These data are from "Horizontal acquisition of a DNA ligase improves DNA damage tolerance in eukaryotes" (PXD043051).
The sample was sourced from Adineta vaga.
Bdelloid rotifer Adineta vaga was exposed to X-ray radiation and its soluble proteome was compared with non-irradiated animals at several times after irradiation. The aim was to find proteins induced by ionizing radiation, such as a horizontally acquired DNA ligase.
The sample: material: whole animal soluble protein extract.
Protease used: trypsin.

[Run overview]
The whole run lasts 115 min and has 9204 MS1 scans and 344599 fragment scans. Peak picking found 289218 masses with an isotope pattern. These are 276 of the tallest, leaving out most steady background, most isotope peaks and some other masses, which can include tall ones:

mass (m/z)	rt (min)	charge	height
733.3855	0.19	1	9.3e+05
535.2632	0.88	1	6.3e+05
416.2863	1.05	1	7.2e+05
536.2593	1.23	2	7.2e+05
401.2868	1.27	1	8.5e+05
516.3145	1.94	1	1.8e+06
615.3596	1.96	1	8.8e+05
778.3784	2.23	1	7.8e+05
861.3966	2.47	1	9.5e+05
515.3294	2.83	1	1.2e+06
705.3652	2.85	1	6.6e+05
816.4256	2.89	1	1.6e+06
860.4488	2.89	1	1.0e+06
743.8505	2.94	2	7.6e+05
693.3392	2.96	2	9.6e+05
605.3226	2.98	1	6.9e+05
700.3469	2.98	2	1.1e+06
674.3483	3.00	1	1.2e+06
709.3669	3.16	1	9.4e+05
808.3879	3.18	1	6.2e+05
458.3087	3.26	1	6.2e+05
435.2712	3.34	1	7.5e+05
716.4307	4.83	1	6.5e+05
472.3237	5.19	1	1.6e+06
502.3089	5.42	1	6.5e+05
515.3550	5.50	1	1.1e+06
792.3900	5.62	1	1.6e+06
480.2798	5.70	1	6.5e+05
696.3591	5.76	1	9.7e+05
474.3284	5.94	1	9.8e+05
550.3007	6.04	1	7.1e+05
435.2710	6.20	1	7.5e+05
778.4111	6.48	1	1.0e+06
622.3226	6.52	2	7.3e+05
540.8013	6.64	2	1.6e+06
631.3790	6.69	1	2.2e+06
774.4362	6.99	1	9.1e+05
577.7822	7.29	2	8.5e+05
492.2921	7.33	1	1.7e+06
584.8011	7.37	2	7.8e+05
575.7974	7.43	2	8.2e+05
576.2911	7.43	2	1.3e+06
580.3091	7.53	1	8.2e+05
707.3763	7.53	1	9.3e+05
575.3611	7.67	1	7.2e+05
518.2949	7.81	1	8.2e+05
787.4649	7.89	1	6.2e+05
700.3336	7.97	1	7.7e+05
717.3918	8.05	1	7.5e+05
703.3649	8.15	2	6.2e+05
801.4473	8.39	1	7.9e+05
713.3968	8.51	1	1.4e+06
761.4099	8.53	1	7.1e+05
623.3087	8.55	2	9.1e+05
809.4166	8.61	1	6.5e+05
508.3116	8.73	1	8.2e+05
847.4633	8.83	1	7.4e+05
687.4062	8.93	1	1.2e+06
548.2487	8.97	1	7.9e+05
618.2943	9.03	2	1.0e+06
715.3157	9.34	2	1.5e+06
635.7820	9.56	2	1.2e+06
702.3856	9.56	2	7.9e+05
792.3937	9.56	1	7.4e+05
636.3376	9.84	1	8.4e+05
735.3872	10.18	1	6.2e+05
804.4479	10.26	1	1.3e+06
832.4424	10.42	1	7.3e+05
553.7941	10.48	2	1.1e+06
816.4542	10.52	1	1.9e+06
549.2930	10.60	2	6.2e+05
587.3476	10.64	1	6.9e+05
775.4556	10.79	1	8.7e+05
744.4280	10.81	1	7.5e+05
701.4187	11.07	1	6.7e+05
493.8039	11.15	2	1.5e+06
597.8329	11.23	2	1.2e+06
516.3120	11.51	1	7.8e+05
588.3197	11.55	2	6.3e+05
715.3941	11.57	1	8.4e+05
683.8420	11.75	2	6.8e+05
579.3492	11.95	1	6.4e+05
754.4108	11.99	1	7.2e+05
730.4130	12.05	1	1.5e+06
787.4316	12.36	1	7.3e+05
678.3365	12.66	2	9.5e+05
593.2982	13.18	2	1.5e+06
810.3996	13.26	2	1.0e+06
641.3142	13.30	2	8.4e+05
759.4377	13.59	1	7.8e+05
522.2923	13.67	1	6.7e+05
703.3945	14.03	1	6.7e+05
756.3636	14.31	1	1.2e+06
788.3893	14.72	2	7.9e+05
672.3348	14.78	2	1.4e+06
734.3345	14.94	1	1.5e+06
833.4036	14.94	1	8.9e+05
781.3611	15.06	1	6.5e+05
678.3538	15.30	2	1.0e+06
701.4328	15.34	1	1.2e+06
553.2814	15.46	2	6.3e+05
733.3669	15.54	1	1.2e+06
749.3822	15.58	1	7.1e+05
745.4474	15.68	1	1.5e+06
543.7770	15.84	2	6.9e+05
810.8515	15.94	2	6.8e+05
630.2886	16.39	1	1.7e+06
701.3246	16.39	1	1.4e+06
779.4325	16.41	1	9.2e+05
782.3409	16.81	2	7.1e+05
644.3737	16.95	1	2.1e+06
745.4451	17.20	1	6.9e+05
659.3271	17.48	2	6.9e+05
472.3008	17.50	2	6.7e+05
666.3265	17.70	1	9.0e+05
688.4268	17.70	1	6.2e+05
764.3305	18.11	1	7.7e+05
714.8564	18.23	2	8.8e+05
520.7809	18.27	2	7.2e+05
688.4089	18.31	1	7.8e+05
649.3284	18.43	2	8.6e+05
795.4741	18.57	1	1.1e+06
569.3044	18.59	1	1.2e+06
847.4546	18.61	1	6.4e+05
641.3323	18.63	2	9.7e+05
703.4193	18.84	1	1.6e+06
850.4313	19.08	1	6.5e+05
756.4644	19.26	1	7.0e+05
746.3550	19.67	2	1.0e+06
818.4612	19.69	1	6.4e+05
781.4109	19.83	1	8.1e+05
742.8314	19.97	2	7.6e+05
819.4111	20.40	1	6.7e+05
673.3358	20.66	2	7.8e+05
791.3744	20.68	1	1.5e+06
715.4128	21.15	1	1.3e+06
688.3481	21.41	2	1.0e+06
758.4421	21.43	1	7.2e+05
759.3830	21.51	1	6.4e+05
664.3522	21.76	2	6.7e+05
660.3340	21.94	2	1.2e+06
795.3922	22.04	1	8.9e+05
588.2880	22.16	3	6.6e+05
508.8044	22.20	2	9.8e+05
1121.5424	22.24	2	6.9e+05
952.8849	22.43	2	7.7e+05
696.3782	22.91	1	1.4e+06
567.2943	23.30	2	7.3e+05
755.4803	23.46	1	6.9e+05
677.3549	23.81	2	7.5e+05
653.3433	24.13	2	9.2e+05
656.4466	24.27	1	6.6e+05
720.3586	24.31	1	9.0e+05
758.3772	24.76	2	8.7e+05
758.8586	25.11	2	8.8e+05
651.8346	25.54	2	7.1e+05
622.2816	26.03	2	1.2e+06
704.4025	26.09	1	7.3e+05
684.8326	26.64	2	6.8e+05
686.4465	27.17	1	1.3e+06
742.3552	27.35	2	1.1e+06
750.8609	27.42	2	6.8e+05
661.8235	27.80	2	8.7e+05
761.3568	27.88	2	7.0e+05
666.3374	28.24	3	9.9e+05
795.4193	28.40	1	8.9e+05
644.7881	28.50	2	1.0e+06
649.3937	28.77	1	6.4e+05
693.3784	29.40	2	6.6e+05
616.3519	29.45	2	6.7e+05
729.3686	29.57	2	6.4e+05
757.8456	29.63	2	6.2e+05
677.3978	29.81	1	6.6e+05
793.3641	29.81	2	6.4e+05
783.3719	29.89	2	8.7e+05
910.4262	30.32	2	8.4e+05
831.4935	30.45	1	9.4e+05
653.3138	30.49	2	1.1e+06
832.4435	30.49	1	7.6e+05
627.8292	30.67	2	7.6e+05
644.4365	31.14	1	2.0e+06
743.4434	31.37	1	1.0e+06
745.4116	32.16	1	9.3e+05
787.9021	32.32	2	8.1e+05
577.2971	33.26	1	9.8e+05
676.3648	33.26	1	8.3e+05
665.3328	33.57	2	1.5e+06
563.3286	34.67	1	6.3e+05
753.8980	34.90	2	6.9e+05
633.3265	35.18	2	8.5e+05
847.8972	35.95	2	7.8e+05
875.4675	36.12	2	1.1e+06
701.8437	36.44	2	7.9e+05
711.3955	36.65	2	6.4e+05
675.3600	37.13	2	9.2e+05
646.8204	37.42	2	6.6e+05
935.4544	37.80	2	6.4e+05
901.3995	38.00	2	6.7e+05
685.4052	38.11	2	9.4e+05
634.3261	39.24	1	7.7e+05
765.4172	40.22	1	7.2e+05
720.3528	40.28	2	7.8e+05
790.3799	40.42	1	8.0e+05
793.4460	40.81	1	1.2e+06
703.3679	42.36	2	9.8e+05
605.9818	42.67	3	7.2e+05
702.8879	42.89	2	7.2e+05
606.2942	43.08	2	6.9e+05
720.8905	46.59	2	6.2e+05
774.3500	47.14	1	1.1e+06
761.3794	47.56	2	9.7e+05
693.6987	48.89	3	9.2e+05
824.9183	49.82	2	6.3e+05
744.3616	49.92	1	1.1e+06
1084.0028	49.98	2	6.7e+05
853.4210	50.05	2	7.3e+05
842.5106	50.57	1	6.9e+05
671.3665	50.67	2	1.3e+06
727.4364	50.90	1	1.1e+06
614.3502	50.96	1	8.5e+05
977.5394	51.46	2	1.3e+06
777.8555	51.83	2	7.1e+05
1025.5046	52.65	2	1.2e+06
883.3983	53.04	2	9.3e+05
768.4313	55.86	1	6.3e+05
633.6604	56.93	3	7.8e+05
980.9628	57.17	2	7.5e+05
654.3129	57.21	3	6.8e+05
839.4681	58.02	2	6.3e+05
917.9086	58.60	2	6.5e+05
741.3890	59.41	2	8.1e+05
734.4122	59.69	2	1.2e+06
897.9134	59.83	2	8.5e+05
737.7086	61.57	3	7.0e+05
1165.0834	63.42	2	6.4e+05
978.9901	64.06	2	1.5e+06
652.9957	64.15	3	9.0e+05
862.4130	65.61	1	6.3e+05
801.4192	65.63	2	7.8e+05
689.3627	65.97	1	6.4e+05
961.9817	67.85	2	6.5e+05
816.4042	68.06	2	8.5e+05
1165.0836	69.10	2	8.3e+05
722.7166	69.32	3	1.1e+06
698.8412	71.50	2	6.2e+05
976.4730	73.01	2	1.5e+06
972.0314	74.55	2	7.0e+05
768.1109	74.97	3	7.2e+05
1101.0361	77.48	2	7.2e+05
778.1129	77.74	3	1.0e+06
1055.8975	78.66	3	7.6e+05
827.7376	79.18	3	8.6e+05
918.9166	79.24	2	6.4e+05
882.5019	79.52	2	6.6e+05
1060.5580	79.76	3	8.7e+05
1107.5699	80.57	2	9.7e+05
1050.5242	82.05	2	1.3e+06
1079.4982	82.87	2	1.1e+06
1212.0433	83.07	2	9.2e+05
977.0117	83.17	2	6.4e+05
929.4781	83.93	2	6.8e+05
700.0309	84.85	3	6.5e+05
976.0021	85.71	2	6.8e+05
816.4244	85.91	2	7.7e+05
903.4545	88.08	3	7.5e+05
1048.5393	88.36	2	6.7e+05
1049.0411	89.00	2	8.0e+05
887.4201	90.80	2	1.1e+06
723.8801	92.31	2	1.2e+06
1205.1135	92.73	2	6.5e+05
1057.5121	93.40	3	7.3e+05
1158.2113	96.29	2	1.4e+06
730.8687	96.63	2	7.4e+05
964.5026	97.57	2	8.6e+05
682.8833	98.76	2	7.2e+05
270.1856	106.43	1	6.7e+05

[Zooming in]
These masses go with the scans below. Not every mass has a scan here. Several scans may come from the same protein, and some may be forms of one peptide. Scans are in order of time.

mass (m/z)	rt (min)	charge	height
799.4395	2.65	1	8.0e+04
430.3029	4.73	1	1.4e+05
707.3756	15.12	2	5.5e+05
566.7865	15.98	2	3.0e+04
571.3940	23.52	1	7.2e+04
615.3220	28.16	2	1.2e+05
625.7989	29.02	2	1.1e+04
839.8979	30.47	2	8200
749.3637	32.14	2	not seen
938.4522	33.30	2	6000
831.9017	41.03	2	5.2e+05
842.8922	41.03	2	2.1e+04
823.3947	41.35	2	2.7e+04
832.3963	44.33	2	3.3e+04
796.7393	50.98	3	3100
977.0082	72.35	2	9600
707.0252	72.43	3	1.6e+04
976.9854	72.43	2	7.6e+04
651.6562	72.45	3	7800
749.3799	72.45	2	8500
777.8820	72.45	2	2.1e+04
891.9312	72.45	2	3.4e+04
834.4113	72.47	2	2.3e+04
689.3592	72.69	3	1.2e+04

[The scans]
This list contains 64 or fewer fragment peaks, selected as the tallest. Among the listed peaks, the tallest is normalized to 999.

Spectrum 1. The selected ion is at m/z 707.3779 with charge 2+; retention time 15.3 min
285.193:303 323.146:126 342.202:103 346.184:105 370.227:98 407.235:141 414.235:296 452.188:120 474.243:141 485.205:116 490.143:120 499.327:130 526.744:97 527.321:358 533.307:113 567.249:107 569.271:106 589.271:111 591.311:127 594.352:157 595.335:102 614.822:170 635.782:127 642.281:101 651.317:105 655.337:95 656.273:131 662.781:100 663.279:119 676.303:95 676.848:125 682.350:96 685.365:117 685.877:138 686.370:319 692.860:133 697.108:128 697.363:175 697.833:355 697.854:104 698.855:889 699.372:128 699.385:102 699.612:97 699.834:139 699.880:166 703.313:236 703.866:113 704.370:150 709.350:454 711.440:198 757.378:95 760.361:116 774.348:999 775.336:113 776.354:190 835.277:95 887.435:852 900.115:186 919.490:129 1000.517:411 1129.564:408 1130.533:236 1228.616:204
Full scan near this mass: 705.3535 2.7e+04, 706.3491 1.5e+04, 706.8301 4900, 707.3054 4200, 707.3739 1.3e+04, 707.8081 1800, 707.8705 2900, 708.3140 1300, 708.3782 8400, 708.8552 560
Rank 1: GKVEIIANDQGNR (99%)
Source protein: Heat shock protein 70 (XAT740_LOCUS32156, A0A815IB00, Adineta ricciae)
Identified fragments: 346.18 = y3+, 474.24 = y4+, 589.27 = y5+, 703.31 = y6+, 774.35 = y7+, 887.44 = y8+, 1000.52 = y9+, 1129.56 = y10+, 614.82 = y11++, 285.19 = b3+, 414.24 = b4+, 527.32 = b5+, 711.44 = b7+, 499.33 = a5+, 342.20 = int VEI

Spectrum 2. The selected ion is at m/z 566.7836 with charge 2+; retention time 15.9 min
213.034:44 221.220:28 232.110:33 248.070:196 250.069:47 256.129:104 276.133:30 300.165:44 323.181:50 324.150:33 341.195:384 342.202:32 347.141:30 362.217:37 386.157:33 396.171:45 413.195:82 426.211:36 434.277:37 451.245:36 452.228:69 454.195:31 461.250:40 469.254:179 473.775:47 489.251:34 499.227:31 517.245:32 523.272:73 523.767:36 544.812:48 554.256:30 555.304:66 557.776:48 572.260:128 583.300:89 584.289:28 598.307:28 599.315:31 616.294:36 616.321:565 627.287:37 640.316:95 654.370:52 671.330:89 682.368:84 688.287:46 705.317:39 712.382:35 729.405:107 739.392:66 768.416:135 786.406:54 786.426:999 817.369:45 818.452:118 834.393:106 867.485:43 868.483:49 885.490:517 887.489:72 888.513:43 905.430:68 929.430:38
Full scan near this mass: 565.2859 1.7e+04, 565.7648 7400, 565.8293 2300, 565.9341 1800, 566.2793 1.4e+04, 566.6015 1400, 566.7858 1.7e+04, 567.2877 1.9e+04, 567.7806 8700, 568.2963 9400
Rank 1: SC(cam)VGIFQHGK (99%)
Source protein: Heat shock protein 70 (XAT740_LOCUS32156, A0A815IB00, Adineta ricciae)
Identified fragments: 341.20 = y3+, 469.25 = y4+, 616.32 = y5+, 729.41 = y6+, 786.43 = y7+, 885.49 = y8+, 523.27 = y9++, 248.07 = b2+, 347.14 = b3+, 517.25 = b5+, 929.43 = b8+, 323.18 = y3-H2O+, 451.25 = y4-H2O+, 452.23 = y4-NH3+, 712.38 = y6-NH3+, 489.25 = a5+, 557.78 = precursor-H2O++, 276.13 = int FQ, 413.20 = int FQH

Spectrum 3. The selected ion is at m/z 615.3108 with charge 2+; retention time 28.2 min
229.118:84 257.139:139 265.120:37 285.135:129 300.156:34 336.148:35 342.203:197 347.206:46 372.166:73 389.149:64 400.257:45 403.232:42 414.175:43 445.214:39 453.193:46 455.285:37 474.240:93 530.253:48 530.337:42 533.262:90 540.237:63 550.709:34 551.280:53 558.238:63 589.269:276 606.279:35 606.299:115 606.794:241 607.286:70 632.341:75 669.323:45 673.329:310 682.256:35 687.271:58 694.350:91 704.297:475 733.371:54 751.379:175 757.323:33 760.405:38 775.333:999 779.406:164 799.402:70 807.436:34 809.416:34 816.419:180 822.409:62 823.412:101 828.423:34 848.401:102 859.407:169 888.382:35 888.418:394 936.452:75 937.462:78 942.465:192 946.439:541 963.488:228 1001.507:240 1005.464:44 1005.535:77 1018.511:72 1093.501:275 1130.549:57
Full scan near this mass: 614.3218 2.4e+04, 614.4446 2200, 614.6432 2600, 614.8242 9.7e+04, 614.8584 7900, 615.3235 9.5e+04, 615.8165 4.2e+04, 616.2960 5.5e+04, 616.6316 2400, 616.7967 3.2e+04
Rank 1: VEIIANDQGDR (85%)
Source protein: Heat shock protein 70 (XAT740_LOCUS32156, A0A815IB00, Adineta ricciae) (or a close relative)
Identified fragments: 704.30 = y6+, 775.33 = y7+, 888.42 = y8+, 1001.51 = y9+, 1130.55 = y10+, 229.12 = b2+, 342.20 = b3+, 455.29 = b4+, 687.27 = y6-NH3+, 757.32 = y7-H2O+, 606.30 = precursor-H2O++, 606.79 = precursor-NH3++

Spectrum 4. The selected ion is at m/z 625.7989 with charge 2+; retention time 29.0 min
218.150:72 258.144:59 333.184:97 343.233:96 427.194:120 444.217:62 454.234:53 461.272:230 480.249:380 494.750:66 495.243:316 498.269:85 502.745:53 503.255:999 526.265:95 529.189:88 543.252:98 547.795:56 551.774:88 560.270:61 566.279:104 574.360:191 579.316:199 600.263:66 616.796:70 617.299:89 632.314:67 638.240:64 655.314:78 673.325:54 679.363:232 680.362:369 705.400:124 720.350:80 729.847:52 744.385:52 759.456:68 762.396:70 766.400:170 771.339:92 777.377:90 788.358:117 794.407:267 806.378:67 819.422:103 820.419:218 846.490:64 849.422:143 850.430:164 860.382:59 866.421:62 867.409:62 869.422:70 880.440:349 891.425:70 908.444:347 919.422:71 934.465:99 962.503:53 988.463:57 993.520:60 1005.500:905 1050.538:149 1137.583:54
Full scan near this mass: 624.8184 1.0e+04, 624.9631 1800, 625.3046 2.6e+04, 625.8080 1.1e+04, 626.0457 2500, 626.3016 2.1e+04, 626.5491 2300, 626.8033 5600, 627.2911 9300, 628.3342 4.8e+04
Rank 1: MNPNNTVFDAK (99%)
Source protein: Heat shock protein 70 (XAT740_LOCUS32156, A0A815IB00, Adineta ricciae)
Identified fragments: 218.15 = y2+, 333.18 = y3+, 480.25 = y4+, 579.32 = y5+, 680.36 = y6+, 794.41 = y7+, 908.44 = y8+, 1005.50 = y9+, 503.26 = y9++, 560.27 = y10++, 771.34 = b7+, 777.38 = y7-NH3+, 891.43 = y8-NH3+, 988.46 = y9-NH3+, 616.80 = precursor-H2O++, 427.19 = int PNNT, 526.27 = int PNNTV, 617.30 = precursor-H2O++ isotope

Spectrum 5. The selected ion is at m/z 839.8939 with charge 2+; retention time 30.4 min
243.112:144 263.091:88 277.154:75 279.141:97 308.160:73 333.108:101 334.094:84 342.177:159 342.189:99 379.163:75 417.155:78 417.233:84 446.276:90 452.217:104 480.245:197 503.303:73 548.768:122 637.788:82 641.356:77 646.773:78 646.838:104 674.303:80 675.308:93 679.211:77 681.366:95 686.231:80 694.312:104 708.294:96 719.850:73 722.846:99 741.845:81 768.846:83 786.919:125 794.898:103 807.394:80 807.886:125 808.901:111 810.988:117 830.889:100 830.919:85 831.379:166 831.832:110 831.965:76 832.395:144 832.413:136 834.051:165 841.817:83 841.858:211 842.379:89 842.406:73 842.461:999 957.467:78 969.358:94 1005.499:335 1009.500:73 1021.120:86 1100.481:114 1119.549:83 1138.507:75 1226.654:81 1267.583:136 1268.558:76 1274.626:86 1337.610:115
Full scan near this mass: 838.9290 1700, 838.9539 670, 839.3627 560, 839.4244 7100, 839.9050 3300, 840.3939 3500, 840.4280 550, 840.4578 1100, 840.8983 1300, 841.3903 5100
Rank 1: NQVAM(ox)NPNNTVFDAK (90%)
Source protein: Heat shock protein 70 (XAT740_LOCUS32156, A0A815IB00, Adineta ricciae)
Identified fragments: 480.25 = y4+, 1005.50 = y9+, 1119.55 = y10+, 1337.61 = y12+, 243.11 = b2+, 342.18 = b3+, 674.30 = b6+, 1100.48 = b10+, 830.89 = precursor-H2O++, 831.38 = precursor-NH3++

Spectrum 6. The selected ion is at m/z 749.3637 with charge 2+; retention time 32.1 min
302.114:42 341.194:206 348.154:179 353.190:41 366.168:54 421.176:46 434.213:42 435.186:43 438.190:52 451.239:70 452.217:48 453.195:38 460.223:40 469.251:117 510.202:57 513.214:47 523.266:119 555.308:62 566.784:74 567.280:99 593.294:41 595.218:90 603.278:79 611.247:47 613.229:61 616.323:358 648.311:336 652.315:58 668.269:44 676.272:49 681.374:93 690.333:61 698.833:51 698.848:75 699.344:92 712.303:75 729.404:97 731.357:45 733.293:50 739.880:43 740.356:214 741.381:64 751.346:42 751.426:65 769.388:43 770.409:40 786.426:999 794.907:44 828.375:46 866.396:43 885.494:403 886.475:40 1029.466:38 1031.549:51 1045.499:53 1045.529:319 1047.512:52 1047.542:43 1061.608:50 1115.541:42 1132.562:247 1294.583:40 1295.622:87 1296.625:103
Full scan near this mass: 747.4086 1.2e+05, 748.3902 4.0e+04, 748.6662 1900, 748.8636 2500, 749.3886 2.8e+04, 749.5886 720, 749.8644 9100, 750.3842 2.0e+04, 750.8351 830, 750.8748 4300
Compared with scan 2, the neutral mass is about 365.16 Da heavier. Recurring here: scan 2's y3+, y4+, y5+, y6+, y7+, y8+ and y9++. Shifted by that mass: scan 2's b2+ to 613.23 (b5+ here), b3+ to 712.30 (b6+ here), b8+ to 1294.58 (b11+ here).
Rank 1: TTYSC(cam)VGIFQHGK (99%)
Source protein: Heat shock protein 70 (XAT740_LOCUS32156, A0A815IB00, Adineta ricciae)
Identified fragments: 341.19 = y3+, 469.25 = y4+, 616.32 = y5+, 729.40 = y6+, 786.43 = y7+, 885.49 = y8+, 1045.53 = y9+, 523.27 = y9++, 1132.56 = y10+, 566.78 = y10++, 1295.62 = y11+, 648.31 = y11++, 698.83 = y12++, 366.17 = b3+, 453.20 = b4+, 613.23 = b5+, 712.30 = b6+, 1029.47 = b9+, 1294.58 = b11+, 451.24 = y4-H2O+, 452.22 = y4-NH3+, 769.39 = y7-NH3+, 1115.54 = y10-NH3+, 690.33 = y12-NH3++, 348.15 = b3-H2O+, 435.19 = b4-H2O+, 595.22 = b5-H2O+, 740.36 = precursor-H2O++, 510.20 = int YSC(cam)V, 567.28 = y10++ isotope, 1296.63 = y11+ isotope

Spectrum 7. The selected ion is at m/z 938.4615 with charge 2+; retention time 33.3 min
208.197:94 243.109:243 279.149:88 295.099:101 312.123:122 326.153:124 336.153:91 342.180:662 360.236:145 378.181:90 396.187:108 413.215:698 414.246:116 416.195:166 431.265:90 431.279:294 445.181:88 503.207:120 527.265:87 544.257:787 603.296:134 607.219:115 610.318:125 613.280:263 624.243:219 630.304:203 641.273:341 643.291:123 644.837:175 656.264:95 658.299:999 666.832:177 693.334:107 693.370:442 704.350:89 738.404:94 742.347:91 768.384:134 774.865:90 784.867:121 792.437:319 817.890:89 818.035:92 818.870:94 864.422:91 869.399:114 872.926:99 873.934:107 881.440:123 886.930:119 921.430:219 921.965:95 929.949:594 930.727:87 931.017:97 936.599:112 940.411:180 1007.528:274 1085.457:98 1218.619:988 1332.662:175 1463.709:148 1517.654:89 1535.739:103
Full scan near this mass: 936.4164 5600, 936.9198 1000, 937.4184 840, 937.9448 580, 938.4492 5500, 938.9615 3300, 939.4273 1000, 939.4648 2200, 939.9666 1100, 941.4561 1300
Rank 1: NQVAMNPNNTVFDAK(cam)R (75%)
Source protein: Heat shock protein 70 (XAT740_LOCUS32156, A0A815IB00, Adineta ricciae), if the peptide is right
Identified fragments: 360.24 = y2+, 693.37 = y5+, 792.44 = y6+, 1007.53 = y8+, 1218.62 = y10+, 1332.66 = y11+, 666.83 = y11++, 1463.71 = y12+, 881.44 = y15++, 243.11 = b2+, 342.18 = b3+, 413.22 = b4+, 544.26 = b5+, 658.30 = b6+, 869.40 = b8+, 414.25 = y3-NH3+, 872.93 = y15-NH3++, 396.19 = b4-NH3+, 641.27 = b6-NH3+, 630.30 = a6+, 929.95 = precursor-NH3++, 416.20 = int VAMN

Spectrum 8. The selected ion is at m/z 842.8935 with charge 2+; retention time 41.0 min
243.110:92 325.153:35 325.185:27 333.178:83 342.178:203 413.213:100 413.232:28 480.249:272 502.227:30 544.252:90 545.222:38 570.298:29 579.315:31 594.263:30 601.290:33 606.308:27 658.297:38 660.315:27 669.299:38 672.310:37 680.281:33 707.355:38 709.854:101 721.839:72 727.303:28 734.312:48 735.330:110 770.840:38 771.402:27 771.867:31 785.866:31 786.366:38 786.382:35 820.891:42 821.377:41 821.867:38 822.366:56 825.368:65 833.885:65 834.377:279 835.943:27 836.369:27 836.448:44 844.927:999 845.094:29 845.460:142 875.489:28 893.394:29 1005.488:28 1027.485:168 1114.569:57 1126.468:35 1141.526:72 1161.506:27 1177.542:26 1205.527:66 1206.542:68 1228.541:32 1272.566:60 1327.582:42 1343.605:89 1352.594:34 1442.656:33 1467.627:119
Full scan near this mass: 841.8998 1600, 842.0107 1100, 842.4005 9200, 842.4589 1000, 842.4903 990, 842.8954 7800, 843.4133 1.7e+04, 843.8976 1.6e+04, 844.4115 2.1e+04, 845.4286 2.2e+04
Rank 1: unassigned

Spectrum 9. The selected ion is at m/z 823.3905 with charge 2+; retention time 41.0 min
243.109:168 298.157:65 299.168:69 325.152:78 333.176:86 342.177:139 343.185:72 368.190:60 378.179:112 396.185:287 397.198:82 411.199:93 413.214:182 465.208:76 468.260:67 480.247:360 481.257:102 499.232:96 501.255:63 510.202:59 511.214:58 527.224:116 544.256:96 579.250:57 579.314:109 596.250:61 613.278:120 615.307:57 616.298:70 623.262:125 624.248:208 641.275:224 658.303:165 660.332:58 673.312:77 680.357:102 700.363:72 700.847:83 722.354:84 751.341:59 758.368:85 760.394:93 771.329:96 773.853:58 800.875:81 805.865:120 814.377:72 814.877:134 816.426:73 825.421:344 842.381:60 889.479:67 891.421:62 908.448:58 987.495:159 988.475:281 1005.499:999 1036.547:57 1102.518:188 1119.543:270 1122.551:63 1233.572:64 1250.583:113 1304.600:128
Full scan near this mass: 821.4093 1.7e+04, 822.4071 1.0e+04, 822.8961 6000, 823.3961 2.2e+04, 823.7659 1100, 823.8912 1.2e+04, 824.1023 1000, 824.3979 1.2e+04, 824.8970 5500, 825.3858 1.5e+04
Rank 1: NQVAMN(-nh3)PNNTVFDAK (40%)
Source protein: Heat shock protein 70 (XAT740_LOCUS32156, A0A815IB00, Adineta ricciae), if the peptide is right
Identified fragments: 333.18 = y3+, 480.25 = y4+, 579.31 = y5+, 680.36 = y6+, 908.45 = y8+, 1005.50 = y9+, 1102.52 = y10+, 1233.57 = y11+, 1304.60 = y12+, 243.11 = b2+, 342.18 = b3+, 413.21 = b4+, 544.26 = b5+, 641.28 = b6+, 891.42 = y8-NH3+, 987.50 = y9-H2O+, 988.48 = y9-NH3+, 325.15 = b3-NH3+, 396.19 = b4-NH3+, 527.22 = b5-NH3+, 623.26 = b6-H2O+, 624.25 = b6-NH3+, 613.28 = a6+, 814.38 = precursor-H2O++, 814.88 = precursor-NH3++

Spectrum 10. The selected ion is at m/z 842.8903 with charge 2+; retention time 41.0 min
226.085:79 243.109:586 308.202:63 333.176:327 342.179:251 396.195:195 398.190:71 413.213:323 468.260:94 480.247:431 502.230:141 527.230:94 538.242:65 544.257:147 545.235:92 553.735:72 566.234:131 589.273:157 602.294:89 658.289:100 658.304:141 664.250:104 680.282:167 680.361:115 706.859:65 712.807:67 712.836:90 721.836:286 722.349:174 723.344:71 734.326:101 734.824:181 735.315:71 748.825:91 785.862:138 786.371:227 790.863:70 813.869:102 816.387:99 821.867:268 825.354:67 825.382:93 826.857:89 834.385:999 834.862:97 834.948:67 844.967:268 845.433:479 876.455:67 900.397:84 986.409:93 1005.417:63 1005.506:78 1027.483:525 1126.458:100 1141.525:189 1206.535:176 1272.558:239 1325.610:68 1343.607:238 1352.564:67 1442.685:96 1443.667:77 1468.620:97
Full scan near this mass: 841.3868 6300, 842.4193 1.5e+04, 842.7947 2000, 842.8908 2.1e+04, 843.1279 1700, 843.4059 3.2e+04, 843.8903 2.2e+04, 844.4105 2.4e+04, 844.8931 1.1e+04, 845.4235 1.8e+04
Rank 1: no reliable match

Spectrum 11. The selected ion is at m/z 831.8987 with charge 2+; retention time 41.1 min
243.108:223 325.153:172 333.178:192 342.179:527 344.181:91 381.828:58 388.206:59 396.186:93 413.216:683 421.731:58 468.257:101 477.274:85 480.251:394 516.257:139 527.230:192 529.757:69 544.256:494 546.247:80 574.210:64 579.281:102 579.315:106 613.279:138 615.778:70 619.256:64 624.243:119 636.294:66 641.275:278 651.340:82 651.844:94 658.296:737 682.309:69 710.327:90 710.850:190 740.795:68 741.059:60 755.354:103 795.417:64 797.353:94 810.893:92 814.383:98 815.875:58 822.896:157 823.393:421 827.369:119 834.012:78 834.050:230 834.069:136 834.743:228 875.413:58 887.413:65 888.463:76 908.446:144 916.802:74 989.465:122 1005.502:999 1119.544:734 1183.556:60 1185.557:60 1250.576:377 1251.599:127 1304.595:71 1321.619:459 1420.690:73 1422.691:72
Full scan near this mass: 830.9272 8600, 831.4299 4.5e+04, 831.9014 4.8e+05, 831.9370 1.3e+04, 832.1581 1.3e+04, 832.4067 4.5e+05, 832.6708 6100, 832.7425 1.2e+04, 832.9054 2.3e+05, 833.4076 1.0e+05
Relative to scan 5, this peptide measures about 15.99 Da lighter. Shared peaks include that scan's b2+, b3+, y4+, y9+ and y10+. Moved by the same mass: that scan's b6+ to 658.30, y12+ to 1321.62.
Rank 1: NQVAMNPNNTVFDAK (99%)
Source protein: Heat shock protein 70 (XAT740_LOCUS32156, A0A815IB00, Adineta ricciae)
Identified fragments: 333.18 = y3+, 480.25 = y4+, 579.32 = y5+, 908.45 = y8+, 1005.50 = y9+, 1119.54 = y10+, 1250.58 = y11+, 1321.62 = y12+, 1420.69 = y13+, 710.85 = y13++, 243.11 = b2+, 342.18 = b3+, 413.22 = b4+, 544.26 = b5+, 658.30 = b6+, 755.35 = b7+, 1183.56 = b11+, 1304.60 = y12-NH3+, 325.15 = b3-NH3+, 396.19 = b4-NH3+, 527.23 = b5-NH3+, 641.28 = b6-NH3+, 516.26 = a5+, 822.90 = precursor-H2O++, 823.39 = precursor-NH3++

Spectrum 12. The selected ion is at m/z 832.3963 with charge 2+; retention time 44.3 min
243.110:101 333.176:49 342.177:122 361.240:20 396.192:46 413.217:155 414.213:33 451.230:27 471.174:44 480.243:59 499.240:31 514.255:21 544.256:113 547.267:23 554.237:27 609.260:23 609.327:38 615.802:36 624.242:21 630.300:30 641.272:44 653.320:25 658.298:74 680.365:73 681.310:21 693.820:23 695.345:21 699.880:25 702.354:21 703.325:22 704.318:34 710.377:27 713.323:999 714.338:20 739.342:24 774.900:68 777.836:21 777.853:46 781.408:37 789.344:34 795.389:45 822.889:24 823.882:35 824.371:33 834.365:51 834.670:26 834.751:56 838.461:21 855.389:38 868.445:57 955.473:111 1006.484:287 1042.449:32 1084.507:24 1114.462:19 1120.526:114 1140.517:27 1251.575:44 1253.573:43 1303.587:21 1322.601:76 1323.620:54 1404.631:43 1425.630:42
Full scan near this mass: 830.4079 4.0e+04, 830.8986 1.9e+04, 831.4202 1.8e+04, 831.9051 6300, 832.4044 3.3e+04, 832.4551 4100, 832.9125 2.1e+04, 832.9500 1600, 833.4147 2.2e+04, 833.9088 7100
Compared with scan 11, the neutral mass is about 1.00 Da heavier. Shared peaks include scan 11's b2+, b3+, b4+, b5+, b6+, y3+ and y4+. Moved by the same mass: scan 11's y9+ to 1006.48, y10+ to 1120.53, y11+ to 1251.58, y12+ to 1322.60.
Rank 1: NQVAMNPNN(deam)TVFDAK (95%)
Source protein: Heat shock protein 70 (XAT740_LOCUS32156, A0A815IB00, Adineta ricciae)
Identified fragments: 333.18 = y3+, 480.24 = y4+, 680.37 = y6+, 795.39 = y7+, 1006.48 = y9+, 1120.53 = y10+, 1251.58 = y11+, 1322.60 = y12+, 243.11 = b2+, 342.18 = b3+, 413.22 = b4+, 544.26 = b5+, 658.30 = b6+, 1404.63 = y13-NH3+, 396.19 = b4-NH3+, 641.27 = b6-NH3+, 630.30 = a6+, 823.88 = precursor-NH3++

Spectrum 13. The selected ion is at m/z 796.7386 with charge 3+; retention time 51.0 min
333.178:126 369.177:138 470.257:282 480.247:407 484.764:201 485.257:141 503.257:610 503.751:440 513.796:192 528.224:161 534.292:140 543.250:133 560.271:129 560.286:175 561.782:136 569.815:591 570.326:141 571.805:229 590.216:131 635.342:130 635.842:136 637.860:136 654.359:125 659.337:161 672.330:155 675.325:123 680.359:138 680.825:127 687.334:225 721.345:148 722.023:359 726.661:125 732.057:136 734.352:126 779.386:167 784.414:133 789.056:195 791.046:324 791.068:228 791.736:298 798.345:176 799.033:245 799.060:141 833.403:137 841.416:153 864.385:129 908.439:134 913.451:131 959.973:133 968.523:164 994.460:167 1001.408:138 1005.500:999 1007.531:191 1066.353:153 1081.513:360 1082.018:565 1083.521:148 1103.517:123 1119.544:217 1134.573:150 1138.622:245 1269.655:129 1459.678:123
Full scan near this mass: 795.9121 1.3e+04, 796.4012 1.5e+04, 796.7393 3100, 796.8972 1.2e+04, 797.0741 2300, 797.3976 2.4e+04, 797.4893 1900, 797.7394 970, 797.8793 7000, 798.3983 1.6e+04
Relative to scan 11, this peptide measures about 725.41 Da heavier. Recurring here: scan 11's y3+, y4+, y8+, y9+ and y10+. Moved by the same mass: that scan's b2+ to 968.52 (b9+ here), b4+ to 1138.62 (b11+ here), b5+ to 1269.66 (b12+ here).
Rank 1: LIGDAAK(cam)NQVAMNPNNTVFDAK (70%)
Source protein: Heat shock protein 70 (XAT740_LOCUS32156, A0A815IB00, Adineta ricciae), if the peptide is right
Identified fragments: 333.18 = y3+, 480.25 = y4+, 680.36 = y6+, 908.44 = y8+, 1005.50 = y9+, 503.26 = y9++, 1119.54 = y10+, 560.27 = y10++, 959.97 = y17++, 1081.51 = y20++, 721.35 = y20+++, 470.26 = b5+, 968.52 = b9+, 484.76 = b9++, 534.29 = b10++, 1138.62 = b11+, 569.82 = b11++, 1269.66 = b12+, 635.34 = b12++, 791.07 = precursor-NH3+++, 635.84 = b12++ isotope, 1082.02 = y20++ isotope

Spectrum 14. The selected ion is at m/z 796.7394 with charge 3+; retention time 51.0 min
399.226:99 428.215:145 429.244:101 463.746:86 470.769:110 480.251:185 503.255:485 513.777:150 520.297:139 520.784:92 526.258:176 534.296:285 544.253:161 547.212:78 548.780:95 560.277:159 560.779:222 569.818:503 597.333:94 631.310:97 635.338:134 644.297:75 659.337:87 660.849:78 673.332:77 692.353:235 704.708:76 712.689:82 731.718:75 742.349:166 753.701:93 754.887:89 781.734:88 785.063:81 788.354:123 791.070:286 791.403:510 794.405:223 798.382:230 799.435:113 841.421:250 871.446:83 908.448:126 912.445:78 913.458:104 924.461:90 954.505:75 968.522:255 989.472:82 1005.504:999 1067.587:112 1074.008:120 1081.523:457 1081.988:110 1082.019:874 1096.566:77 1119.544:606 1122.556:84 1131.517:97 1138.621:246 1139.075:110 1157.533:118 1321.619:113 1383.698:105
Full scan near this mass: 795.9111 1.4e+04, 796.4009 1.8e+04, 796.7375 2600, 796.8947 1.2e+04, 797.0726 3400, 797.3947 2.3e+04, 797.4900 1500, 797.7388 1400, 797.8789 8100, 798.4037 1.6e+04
Against scan 11, this peptide measures about 725.41 Da heavier. Shared peaks include that scan's y4+, y8+, y9+, y10+ and y12+. Moved by the same mass: scan 11's b2+ to 968.52 (b9+ here), b3+ to 1067.59 (b10+ here), b4+ to 1138.62 (b11+ here), b6+ to 1383.70 (b13+ here).
Rank 1: LIGDAAK(cam)NQVAMNPNNTVFDAK (70%)
Source protein: Heat shock protein 70 (XAT740_LOCUS32156, A0A815IB00, Adineta ricciae), if the peptide is right
Identified fragments: 480.25 = y4+, 794.41 = y7+, 908.45 = y8+, 1005.50 = y9+, 503.26 = y9++, 1119.54 = y10+, 560.28 = y10++, 1321.62 = y12+, 924.46 = y16++, 1081.52 = y20++, 399.23 = b4+, 968.52 = b9+, 1067.59 = b10+, 534.30 = b10++, 1138.62 = b11+, 569.82 = b11++, 635.34 = b12++, 1383.70 = b13+, 692.35 = b13++, 791.07 = precursor-NH3+++, 673.33 = int PNNTVF, 791.40 = precursor-NH3+++ isotope, 1082.02 = y20++ isotope

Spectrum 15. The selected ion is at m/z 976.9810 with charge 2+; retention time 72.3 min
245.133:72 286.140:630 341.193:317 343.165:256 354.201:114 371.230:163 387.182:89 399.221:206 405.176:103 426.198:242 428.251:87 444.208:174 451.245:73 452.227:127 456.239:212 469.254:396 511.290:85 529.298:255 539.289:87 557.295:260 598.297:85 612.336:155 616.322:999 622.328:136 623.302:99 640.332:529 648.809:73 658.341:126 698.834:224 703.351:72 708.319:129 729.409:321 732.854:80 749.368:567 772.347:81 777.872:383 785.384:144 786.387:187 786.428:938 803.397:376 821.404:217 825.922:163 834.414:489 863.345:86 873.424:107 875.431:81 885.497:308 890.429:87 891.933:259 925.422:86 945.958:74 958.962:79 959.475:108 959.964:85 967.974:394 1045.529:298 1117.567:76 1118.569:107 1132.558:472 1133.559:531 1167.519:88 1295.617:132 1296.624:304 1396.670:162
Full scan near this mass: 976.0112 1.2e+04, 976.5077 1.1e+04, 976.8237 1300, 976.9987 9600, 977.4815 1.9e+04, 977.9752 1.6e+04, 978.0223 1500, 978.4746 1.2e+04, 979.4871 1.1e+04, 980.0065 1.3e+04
Relative to scan 6, this peptide measures about 455.23 Da heavier. The peaks in common include that scan's y5+, y6+, y7+, y8+, y9+, y10+, y11+ and y12++. Shifted by that mass: scan 6's b3+ to 821.40 (b8+ here), b6+ to 1167.52 (b11+ here).
Rank 1: GIDLGTTYSC(cam)VGIFQHGK (99%)
Source protein: Heat shock protein 70 (XAT740_LOCUS32156, A0A815IB00, Adineta ricciae)
Identified fragments: 341.19 = y3+, 469.25 = y4+, 616.32 = y5+, 729.41 = y6+, 786.43 = y7+, 885.50 = y8+, 1045.53 = y9+, 1132.56 = y10+, 1295.62 = y11+, 1396.67 = y12+, 698.83 = y12++, 749.37 = y13++, 777.87 = y14++, 834.41 = y15++, 891.93 = y16++, 286.14 = b3+, 399.22 = b4+, 456.24 = b5+, 557.30 = b6+, 658.34 = b7+, 821.40 = b8+, 1167.52 = b11+, 875.43 = b16++, 451.25 = y4-H2O+, 452.23 = y4-NH3+, 539.29 = b6-H2O+, 640.33 = b7-H2O+, 803.40 = b8-H2O+, 890.43 = b9-H2O+, 371.23 = a4+, 428.25 = a5+, 529.30 = a6+, 967.97 = precursor-H2O++, 1133.56 = y10+ isotope

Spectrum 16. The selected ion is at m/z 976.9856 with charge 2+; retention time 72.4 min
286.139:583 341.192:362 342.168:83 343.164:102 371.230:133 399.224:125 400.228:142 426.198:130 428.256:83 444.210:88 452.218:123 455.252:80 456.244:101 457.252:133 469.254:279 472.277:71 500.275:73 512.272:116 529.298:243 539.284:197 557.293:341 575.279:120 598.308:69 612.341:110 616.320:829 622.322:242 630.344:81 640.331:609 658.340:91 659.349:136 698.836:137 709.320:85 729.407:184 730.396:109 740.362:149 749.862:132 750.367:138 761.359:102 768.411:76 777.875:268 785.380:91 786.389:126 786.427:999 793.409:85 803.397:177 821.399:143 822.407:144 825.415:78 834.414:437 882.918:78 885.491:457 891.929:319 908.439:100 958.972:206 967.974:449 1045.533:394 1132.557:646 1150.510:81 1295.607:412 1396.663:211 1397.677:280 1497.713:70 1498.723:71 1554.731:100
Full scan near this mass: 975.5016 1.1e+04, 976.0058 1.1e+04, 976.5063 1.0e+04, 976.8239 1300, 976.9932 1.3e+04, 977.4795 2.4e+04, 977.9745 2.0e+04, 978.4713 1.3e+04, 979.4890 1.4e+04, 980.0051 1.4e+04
The same precursor as scan 15 and at about the same time. The peaks in common include that scan's y9+, y10+, y11+, y12+, y12++, y14++, y15++ and y16++.
Rank 1: GIDLGTTYSC(cam)VGIFQHGK (99%)
Source protein: Heat shock protein 70 (XAT740_LOCUS32156, A0A815IB00, Adineta ricciae)
Identified fragments: 341.19 = y3+, 469.25 = y4+, 616.32 = y5+, 729.41 = y6+, 786.43 = y7+, 885.49 = y8+, 1045.53 = y9+, 1132.56 = y10+, 1295.61 = y11+, 1396.66 = y12+, 698.84 = y12++, 1497.71 = y13+, 1554.73 = y14+, 777.88 = y14++, 834.41 = y15++, 891.93 = y16++, 286.14 = b3+, 399.22 = b4+, 456.24 = b5+, 557.29 = b6+, 658.34 = b7+, 821.40 = b8+, 908.44 = b9+, 452.22 = y4-NH3+, 740.36 = y13-H2O++, 825.42 = y15-H2O++, 882.92 = y16-H2O++, 539.28 = b6-H2O+, 640.33 = b7-H2O+, 803.40 = b8-H2O+, 371.23 = a4+, 529.30 = a6+, 630.34 = a7+, 793.41 = a8+, 967.97 = precursor-H2O++, 822.41 = b8+ isotope, 1397.68 = y12+ isotope, 1498.72 = y13+ isotope

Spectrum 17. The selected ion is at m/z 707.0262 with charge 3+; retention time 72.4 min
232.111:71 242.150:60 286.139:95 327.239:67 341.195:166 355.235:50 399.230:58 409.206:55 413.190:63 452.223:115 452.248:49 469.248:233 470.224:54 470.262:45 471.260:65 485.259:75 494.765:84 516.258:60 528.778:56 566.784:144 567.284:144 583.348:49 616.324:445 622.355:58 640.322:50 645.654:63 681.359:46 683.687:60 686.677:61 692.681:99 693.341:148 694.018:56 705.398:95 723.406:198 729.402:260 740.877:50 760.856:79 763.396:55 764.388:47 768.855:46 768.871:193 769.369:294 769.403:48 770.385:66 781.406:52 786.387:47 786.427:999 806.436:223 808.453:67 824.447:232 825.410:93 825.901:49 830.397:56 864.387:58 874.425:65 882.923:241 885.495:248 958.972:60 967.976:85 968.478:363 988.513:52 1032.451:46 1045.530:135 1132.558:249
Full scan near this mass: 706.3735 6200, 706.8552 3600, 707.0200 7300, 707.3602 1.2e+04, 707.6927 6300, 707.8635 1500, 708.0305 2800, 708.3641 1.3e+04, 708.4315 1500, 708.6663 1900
Against scan 16, the neutral mass is about 166.10 Da heavier. The two peak together, so the shorter may have broken off the longer in the ion source. The peaks in common include scan 16's y3+, y4+, y5+, y6+, y7+, y8+, y9+ and y10+. Moved by the same mass: that scan's b6+ to 723.41 (b8+ here), b7+ to 824.45 (b9+ here).
Rank 1: AIGIDLGT(-h2o)TYSC(cam)VGIFQHGK (55%) or AIGIDLGTT(-h2o)YSC(cam)VGIFQHGK (30%)
Source protein: Heat shock protein 70 (XAT740_LOCUS32156, A0A815IB00, Adineta ricciae)
Identified fragments under the best match: 341.20 = y3+, 469.25 = y4+, 616.32 = y5+, 729.40 = y6+, 786.43 = y7+, 885.50 = y8+, 1045.53 = y9+, 1132.56 = y10+, 566.78 = y10++, 768.87 = y14++, 825.41 = y15++, 882.92 = y16++, 967.98 = y18++, 645.65 = y18+++, 242.15 = b3+, 355.24 = b4+, 470.26 = b5+, 583.35 = b6+, 723.41 = b8+, 824.45 = b9+, 452.22 = y4-NH3+, 769.40 = y7-NH3+, 958.97 = y18-H2O++, 452.25 = b5-H2O+, 622.36 = b7-H2O+, 705.40 = b8-H2O+, 806.44 = b9-H2O+, 327.24 = a4+, 286.14 = int GID, 567.28 = y10++ isotope, 769.37 = y14++ isotope

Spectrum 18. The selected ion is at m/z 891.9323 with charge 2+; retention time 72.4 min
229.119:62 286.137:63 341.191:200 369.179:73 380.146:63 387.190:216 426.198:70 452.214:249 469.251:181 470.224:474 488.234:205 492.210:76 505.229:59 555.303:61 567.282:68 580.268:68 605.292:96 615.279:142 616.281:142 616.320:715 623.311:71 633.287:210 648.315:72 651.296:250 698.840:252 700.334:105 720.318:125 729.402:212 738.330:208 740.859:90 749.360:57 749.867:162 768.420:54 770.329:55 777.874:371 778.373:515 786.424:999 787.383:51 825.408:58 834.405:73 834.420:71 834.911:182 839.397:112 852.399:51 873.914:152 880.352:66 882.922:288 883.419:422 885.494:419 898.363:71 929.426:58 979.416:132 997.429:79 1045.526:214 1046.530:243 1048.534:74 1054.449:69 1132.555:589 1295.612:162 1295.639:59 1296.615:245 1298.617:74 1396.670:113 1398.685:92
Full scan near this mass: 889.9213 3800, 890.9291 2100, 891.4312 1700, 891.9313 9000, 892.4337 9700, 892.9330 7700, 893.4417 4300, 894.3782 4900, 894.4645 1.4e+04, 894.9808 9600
Relative to scan 15, this peptide measures about 170.10 Da lighter. Shared peaks include that scan's y9+, y10+, y11+, y12+, y12++, y13++, y14++ and y15++. Shifted by that mass: scan 15's b4+ to 229.12 (b2+ here), b5+ to 286.14 (b3+ here), b6+ to 387.19 (b4+ here), b7+ to 488.23 (b5+ here), b8+ to 651.30 (b6+ here).
Rank 1: DLGTTYSC(cam)VGIFQHGK (99%)
Source protein: Heat shock protein 70 (XAT740_LOCUS32156, A0A815IB00, Adineta ricciae)
Identified fragments: 341.19 = y3+, 469.25 = y4+, 616.32 = y5+, 729.40 = y6+, 786.42 = y7+, 885.49 = y8+, 1045.53 = y9+, 1132.56 = y10+, 1295.61 = y11+, 648.32 = y11++, 1396.67 = y12+, 698.84 = y12++, 749.36 = y13++, 777.87 = y14++, 834.42 = y15++, 229.12 = b2+, 286.14 = b3+, 387.19 = b4+, 488.23 = b5+, 651.30 = b6+, 738.33 = b7+, 898.36 = b8+, 997.43 = b9+, 1054.45 = b10+, 740.86 = y13-NH3++, 825.41 = y15-H2O++, 369.18 = b4-H2O+, 470.22 = b5-H2O+, 633.29 = b6-H2O+, 720.32 = b7-H2O+, 880.35 = b8-H2O+, 979.42 = b9-H2O+, 882.92 = precursor-H2O++, 883.42 = precursor-NH3++, 778.37 = y14++ isotope, 1046.53 = y9+ isotope, 1296.62 = y11+ isotope

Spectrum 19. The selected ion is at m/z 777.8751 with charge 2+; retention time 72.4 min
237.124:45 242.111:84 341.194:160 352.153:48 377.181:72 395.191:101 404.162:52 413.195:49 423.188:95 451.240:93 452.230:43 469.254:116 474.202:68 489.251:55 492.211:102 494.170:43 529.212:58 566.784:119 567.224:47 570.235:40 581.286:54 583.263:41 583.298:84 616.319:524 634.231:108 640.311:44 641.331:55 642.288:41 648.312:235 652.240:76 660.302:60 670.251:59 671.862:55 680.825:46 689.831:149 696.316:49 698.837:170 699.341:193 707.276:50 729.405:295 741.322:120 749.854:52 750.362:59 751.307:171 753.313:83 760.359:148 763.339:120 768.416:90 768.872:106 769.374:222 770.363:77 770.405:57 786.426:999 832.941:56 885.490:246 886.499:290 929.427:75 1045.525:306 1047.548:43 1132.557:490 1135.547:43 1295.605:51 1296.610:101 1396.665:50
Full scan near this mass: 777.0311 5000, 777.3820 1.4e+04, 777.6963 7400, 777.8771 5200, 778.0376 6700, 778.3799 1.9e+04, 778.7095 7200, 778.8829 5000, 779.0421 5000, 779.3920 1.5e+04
Compared with scan 6, this peptide measures about 57.02 Da heavier. Recurring here: scan 6's y7+, y8+, y9+, y10+, y10++, y11+, y11++ and y12++. Shifted by that mass: that scan's b3+ to 423.19 (b4+ here), b5+ to 670.25 (b6+ here).
Rank 1: GTTYSC(cam)VGIFQHGK (99%)
Source protein: Heat shock protein 70 (XAT740_LOCUS32156, A0A815IB00, Adineta ricciae)
Identified fragments: 341.19 = y3+, 469.25 = y4+, 616.32 = y5+, 729.41 = y6+, 786.43 = y7+, 885.49 = y8+, 1045.53 = y9+, 1132.56 = y10+, 566.78 = y10++, 1295.61 = y11+, 648.31 = y11++, 1396.67 = y12+, 698.84 = y12++, 423.19 = b4+, 670.25 = b6+, 451.24 = y4-H2O+, 452.23 = y4-NH3+, 689.83 = y12-H2O++, 242.11 = b3-H2O+, 492.21 = b5-H2O+, 652.24 = b6-H2O+, 751.31 = b7-H2O+, 696.32 = b13-NH3++, 395.19 = a4+, 768.87 = precursor-H2O++, 352.15 = int TYS, 404.16 = int SC(cam)VG, 413.20 = int FQH, 699.34 = y12++ isotope

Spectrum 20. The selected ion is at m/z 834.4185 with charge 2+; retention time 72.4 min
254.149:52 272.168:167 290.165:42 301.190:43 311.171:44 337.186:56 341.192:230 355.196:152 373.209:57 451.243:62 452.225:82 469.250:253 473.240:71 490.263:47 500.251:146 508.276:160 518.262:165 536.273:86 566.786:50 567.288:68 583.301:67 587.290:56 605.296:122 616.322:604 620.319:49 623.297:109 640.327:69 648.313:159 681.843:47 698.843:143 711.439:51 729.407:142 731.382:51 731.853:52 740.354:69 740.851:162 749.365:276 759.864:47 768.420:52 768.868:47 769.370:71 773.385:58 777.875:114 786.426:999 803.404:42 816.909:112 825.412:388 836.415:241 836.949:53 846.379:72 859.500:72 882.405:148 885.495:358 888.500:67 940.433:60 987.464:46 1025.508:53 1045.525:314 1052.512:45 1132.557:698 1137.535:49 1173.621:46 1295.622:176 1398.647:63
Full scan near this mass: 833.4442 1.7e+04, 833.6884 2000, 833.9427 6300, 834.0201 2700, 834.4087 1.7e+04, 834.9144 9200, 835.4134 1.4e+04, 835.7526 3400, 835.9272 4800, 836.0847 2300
Against scan 19, the neutral mass is about 113.09 Da heavier. Shared peaks include that scan's y7+, y8+, y9+, y10+, y10++, y11+, y11++ and y12++. Shifted by that mass: that scan's b4+ to 536.27 (b5+ here).
Rank 1: LGTTYSC(cam)VGIFQHGK (99%)
Source protein: Heat shock protein 70 (XAT740_LOCUS32156, A0A815IB00, Adineta ricciae)
Identified fragments: 341.19 = y3+, 469.25 = y4+, 616.32 = y5+, 729.41 = y6+, 786.43 = y7+, 885.50 = y8+, 1045.53 = y9+, 1132.56 = y10+, 566.79 = y10++, 1295.62 = y11+, 648.31 = y11++, 698.84 = y12++, 749.37 = y13++, 777.88 = y14++, 373.21 = b4+, 536.27 = b5+, 623.30 = b6+, 882.41 = b8+, 1052.51 = b10+, 451.24 = y4-H2O+, 452.23 = y4-NH3+, 740.35 = y13-H2O++, 740.85 = y13-NH3++, 768.87 = y14-H2O++, 769.37 = y14-NH3++, 254.15 = b3-H2O+, 355.20 = b4-H2O+, 518.26 = b5-H2O+, 605.30 = b6-H2O+, 508.28 = a5+, 825.41 = precursor-H2O++, 567.29 = y10++ isotope

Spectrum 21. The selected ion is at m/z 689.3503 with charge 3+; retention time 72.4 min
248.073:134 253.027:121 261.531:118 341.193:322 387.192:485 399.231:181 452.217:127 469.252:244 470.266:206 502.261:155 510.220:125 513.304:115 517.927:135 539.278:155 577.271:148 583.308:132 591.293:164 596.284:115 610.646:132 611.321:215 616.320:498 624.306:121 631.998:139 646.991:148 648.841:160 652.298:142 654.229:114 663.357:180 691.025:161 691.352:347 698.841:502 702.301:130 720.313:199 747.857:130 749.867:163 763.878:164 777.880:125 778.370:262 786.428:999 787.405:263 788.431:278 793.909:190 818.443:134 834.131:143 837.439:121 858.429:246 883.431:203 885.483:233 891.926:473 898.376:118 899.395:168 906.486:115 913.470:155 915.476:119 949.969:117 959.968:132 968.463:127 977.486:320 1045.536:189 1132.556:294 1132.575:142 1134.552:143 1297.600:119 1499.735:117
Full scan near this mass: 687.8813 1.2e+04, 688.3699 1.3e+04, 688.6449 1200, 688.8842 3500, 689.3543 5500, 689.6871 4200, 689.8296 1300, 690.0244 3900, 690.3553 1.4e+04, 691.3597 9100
Against scan 16, the neutral mass is about 113.07 Da heavier. Recurring here: that scan's y5+, y7+, y8+, y9+, y10+, y12++, y14++ and y16++.
Rank 1: IGIDLGTTYSC(cam)VGIFQHGK (99%)
Source protein: Heat shock protein 70 (XAT740_LOCUS32156, A0A815IB00, Adineta ricciae)
Identified fragments: 341.19 = y3+, 469.25 = y4+, 616.32 = y5+, 786.43 = y7+, 885.48 = y8+, 1045.54 = y9+, 1132.56 = y10+, 698.84 = y12++, 777.88 = y14++, 891.93 = y16++, 399.23 = b4+, 968.46 = y18-NH3++

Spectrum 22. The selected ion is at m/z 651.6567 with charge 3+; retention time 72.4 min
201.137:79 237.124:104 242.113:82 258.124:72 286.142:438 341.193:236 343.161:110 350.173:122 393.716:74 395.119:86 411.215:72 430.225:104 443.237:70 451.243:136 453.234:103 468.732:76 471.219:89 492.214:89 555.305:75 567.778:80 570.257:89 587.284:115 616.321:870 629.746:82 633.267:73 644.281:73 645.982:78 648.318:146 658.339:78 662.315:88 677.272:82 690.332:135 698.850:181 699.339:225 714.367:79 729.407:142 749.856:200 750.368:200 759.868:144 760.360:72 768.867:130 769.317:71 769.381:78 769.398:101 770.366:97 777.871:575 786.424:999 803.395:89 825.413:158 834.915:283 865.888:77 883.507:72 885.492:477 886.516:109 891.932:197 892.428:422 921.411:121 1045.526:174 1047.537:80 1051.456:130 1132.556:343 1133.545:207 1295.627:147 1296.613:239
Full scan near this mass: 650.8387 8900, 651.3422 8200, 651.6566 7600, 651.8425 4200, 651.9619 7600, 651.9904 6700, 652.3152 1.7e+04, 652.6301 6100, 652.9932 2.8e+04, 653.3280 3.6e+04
Same neutral mass as scan 15, in a different charge state and at about the same time. Shared peaks include scan 15's y7+, y8+, y9+, y10+, y11+, y12++, y14++ and y16++.
Rank 1: GIDLGTTYSC(cam)VGIFQHGK (99%)
Source protein: Heat shock protein 70 (XAT740_LOCUS32156, A0A815IB00, Adineta ricciae)
Identified fragments: 341.19 = y3+, 616.32 = y5+, 729.41 = y6+, 786.42 = y7+, 393.72 = y7++, 885.49 = y8+, 1045.53 = y9+, 1132.56 = y10+, 1295.63 = y11+, 648.32 = y11++, 698.85 = y12++, 777.87 = y14++, 891.93 = y16++, 286.14 = b3+, 658.34 = b7+, 451.24 = y4-H2O+, 769.40 = y7-NH3+, 690.33 = y12-NH3++, 768.87 = y14-H2O++, 825.41 = y15-H2O++, 803.40 = b8-H2O+, 645.98 = precursor-NH3+++

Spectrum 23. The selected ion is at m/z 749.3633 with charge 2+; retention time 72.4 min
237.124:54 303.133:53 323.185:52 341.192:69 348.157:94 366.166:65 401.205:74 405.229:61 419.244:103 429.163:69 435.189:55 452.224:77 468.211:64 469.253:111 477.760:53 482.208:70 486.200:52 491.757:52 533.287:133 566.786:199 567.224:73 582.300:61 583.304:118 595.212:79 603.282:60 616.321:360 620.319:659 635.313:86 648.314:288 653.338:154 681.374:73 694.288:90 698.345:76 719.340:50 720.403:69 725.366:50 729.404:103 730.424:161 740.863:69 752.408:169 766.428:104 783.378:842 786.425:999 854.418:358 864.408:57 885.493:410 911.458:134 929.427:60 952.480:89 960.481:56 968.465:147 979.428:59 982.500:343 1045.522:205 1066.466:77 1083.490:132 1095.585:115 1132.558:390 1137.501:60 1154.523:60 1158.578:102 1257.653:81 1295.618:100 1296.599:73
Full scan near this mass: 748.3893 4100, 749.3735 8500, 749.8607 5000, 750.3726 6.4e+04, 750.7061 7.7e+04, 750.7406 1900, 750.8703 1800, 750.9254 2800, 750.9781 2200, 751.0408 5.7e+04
Same precursor as scan 6, but 40 min later. Recurring here: that scan's y6+, y7+, y8+, y9+, y10+, y10++, y11+ and y11++.
Rank 1: TTYSC(cam)VGIFQHGK (99%)
Source protein: Heat shock protein 70 (XAT740_LOCUS32156, A0A815IB00, Adineta ricciae)
Identified fragments: 341.19 = y3+, 469.25 = y4+, 616.32 = y5+, 729.40 = y6+, 786.43 = y7+, 885.49 = y8+, 1045.52 = y9+, 1132.56 = y10+, 566.79 = y10++, 1295.62 = y11+, 648.31 = y11++, 366.17 = b3+, 323.19 = y3-H2O+, 452.22 = y4-NH3+, 348.16 = b3-H2O+, 435.19 = b4-H2O+, 595.21 = b5-H2O+, 694.29 = b6-H2O+

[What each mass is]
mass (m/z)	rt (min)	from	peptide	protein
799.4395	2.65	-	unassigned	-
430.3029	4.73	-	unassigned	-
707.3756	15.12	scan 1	GKVEIIANDQGNR	Heat shock protein 70 (A0A815IB00)
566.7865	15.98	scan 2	SC(cam)VGIFQHGK	Heat shock protein 70 (A0A815IB00)
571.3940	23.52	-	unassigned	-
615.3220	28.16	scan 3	VEIIANDQGDR	Heat shock protein 70 (A0A815IB00) (or a close relative)
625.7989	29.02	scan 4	MNPNNTVFDAK	Heat shock protein 70 (A0A815IB00)
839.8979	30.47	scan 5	NQVAM(ox)NPNNTVFDAK	Heat shock protein 70 (A0A815IB00)
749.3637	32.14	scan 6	TTYSC(cam)VGIFQHGK	Heat shock protein 70 (A0A815IB00)
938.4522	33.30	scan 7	NQVAMNPNNTVFDAK(cam)R (uncertain)	Heat shock protein 70 (A0A815IB00), if the peptide is right
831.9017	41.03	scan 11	NQVAMNPNNTVFDAK	Heat shock protein 70 (A0A815IB00)
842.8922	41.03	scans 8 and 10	unassigned	-
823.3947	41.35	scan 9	NQVAMN(-nh3)PNNTVFDAK (only a guess)	Heat shock protein 70 (A0A815IB00), if the peptide is right
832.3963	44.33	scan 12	NQVAMNPNN(deam)TVFDAK	Heat shock protein 70 (A0A815IB00)
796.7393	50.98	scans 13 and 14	LIGDAAK(cam)NQVAMNPNNTVFDAK (uncertain)	Heat shock protein 70 (A0A815IB00), if the peptide is right
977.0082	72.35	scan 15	GIDLGTTYSC(cam)VGIFQHGK	Heat shock protein 70 (A0A815IB00)
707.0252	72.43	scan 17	AIGIDLGT(-h2o)TYSC(cam)VGIFQHGK (site uncertain)	Heat shock protein 70 (A0A815IB00)
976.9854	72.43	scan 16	GIDLGTTYSC(cam)VGIFQHGK	Heat shock protein 70 (A0A815IB00)
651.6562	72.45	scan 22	GIDLGTTYSC(cam)VGIFQHGK	Heat shock protein 70 (A0A815IB00)
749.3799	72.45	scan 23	TTYSC(cam)VGIFQHGK	Heat shock protein 70 (A0A815IB00)
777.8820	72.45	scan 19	GTTYSC(cam)VGIFQHGK	Heat shock protein 70 (A0A815IB00)
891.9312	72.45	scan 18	DLGTTYSC(cam)VGIFQHGK	Heat shock protein 70 (A0A815IB00)
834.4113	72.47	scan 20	LGTTYSC(cam)VGIFQHGK	Heat shock protein 70 (A0A815IB00)
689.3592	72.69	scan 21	IGIDLGTTYSC(cam)VGIFQHGK	Heat shock protein 70 (A0A815IB00)

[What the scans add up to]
- Scans 1, 2, 3, 4, 5, 6, 11, 12, 15, 16, 17, 18, 19, 20, 21, 22 and 23: 12 peptides of Heat shock protein 70 (XAT740_LOCUS32156, A0A815IB00, Adineta ricciae). These scans cover residues 7-37 and 58-72 of its 648 residues. 1 of the peptides could also come from a close relative. Scans 7, 9, 13 and 14 may belong here too.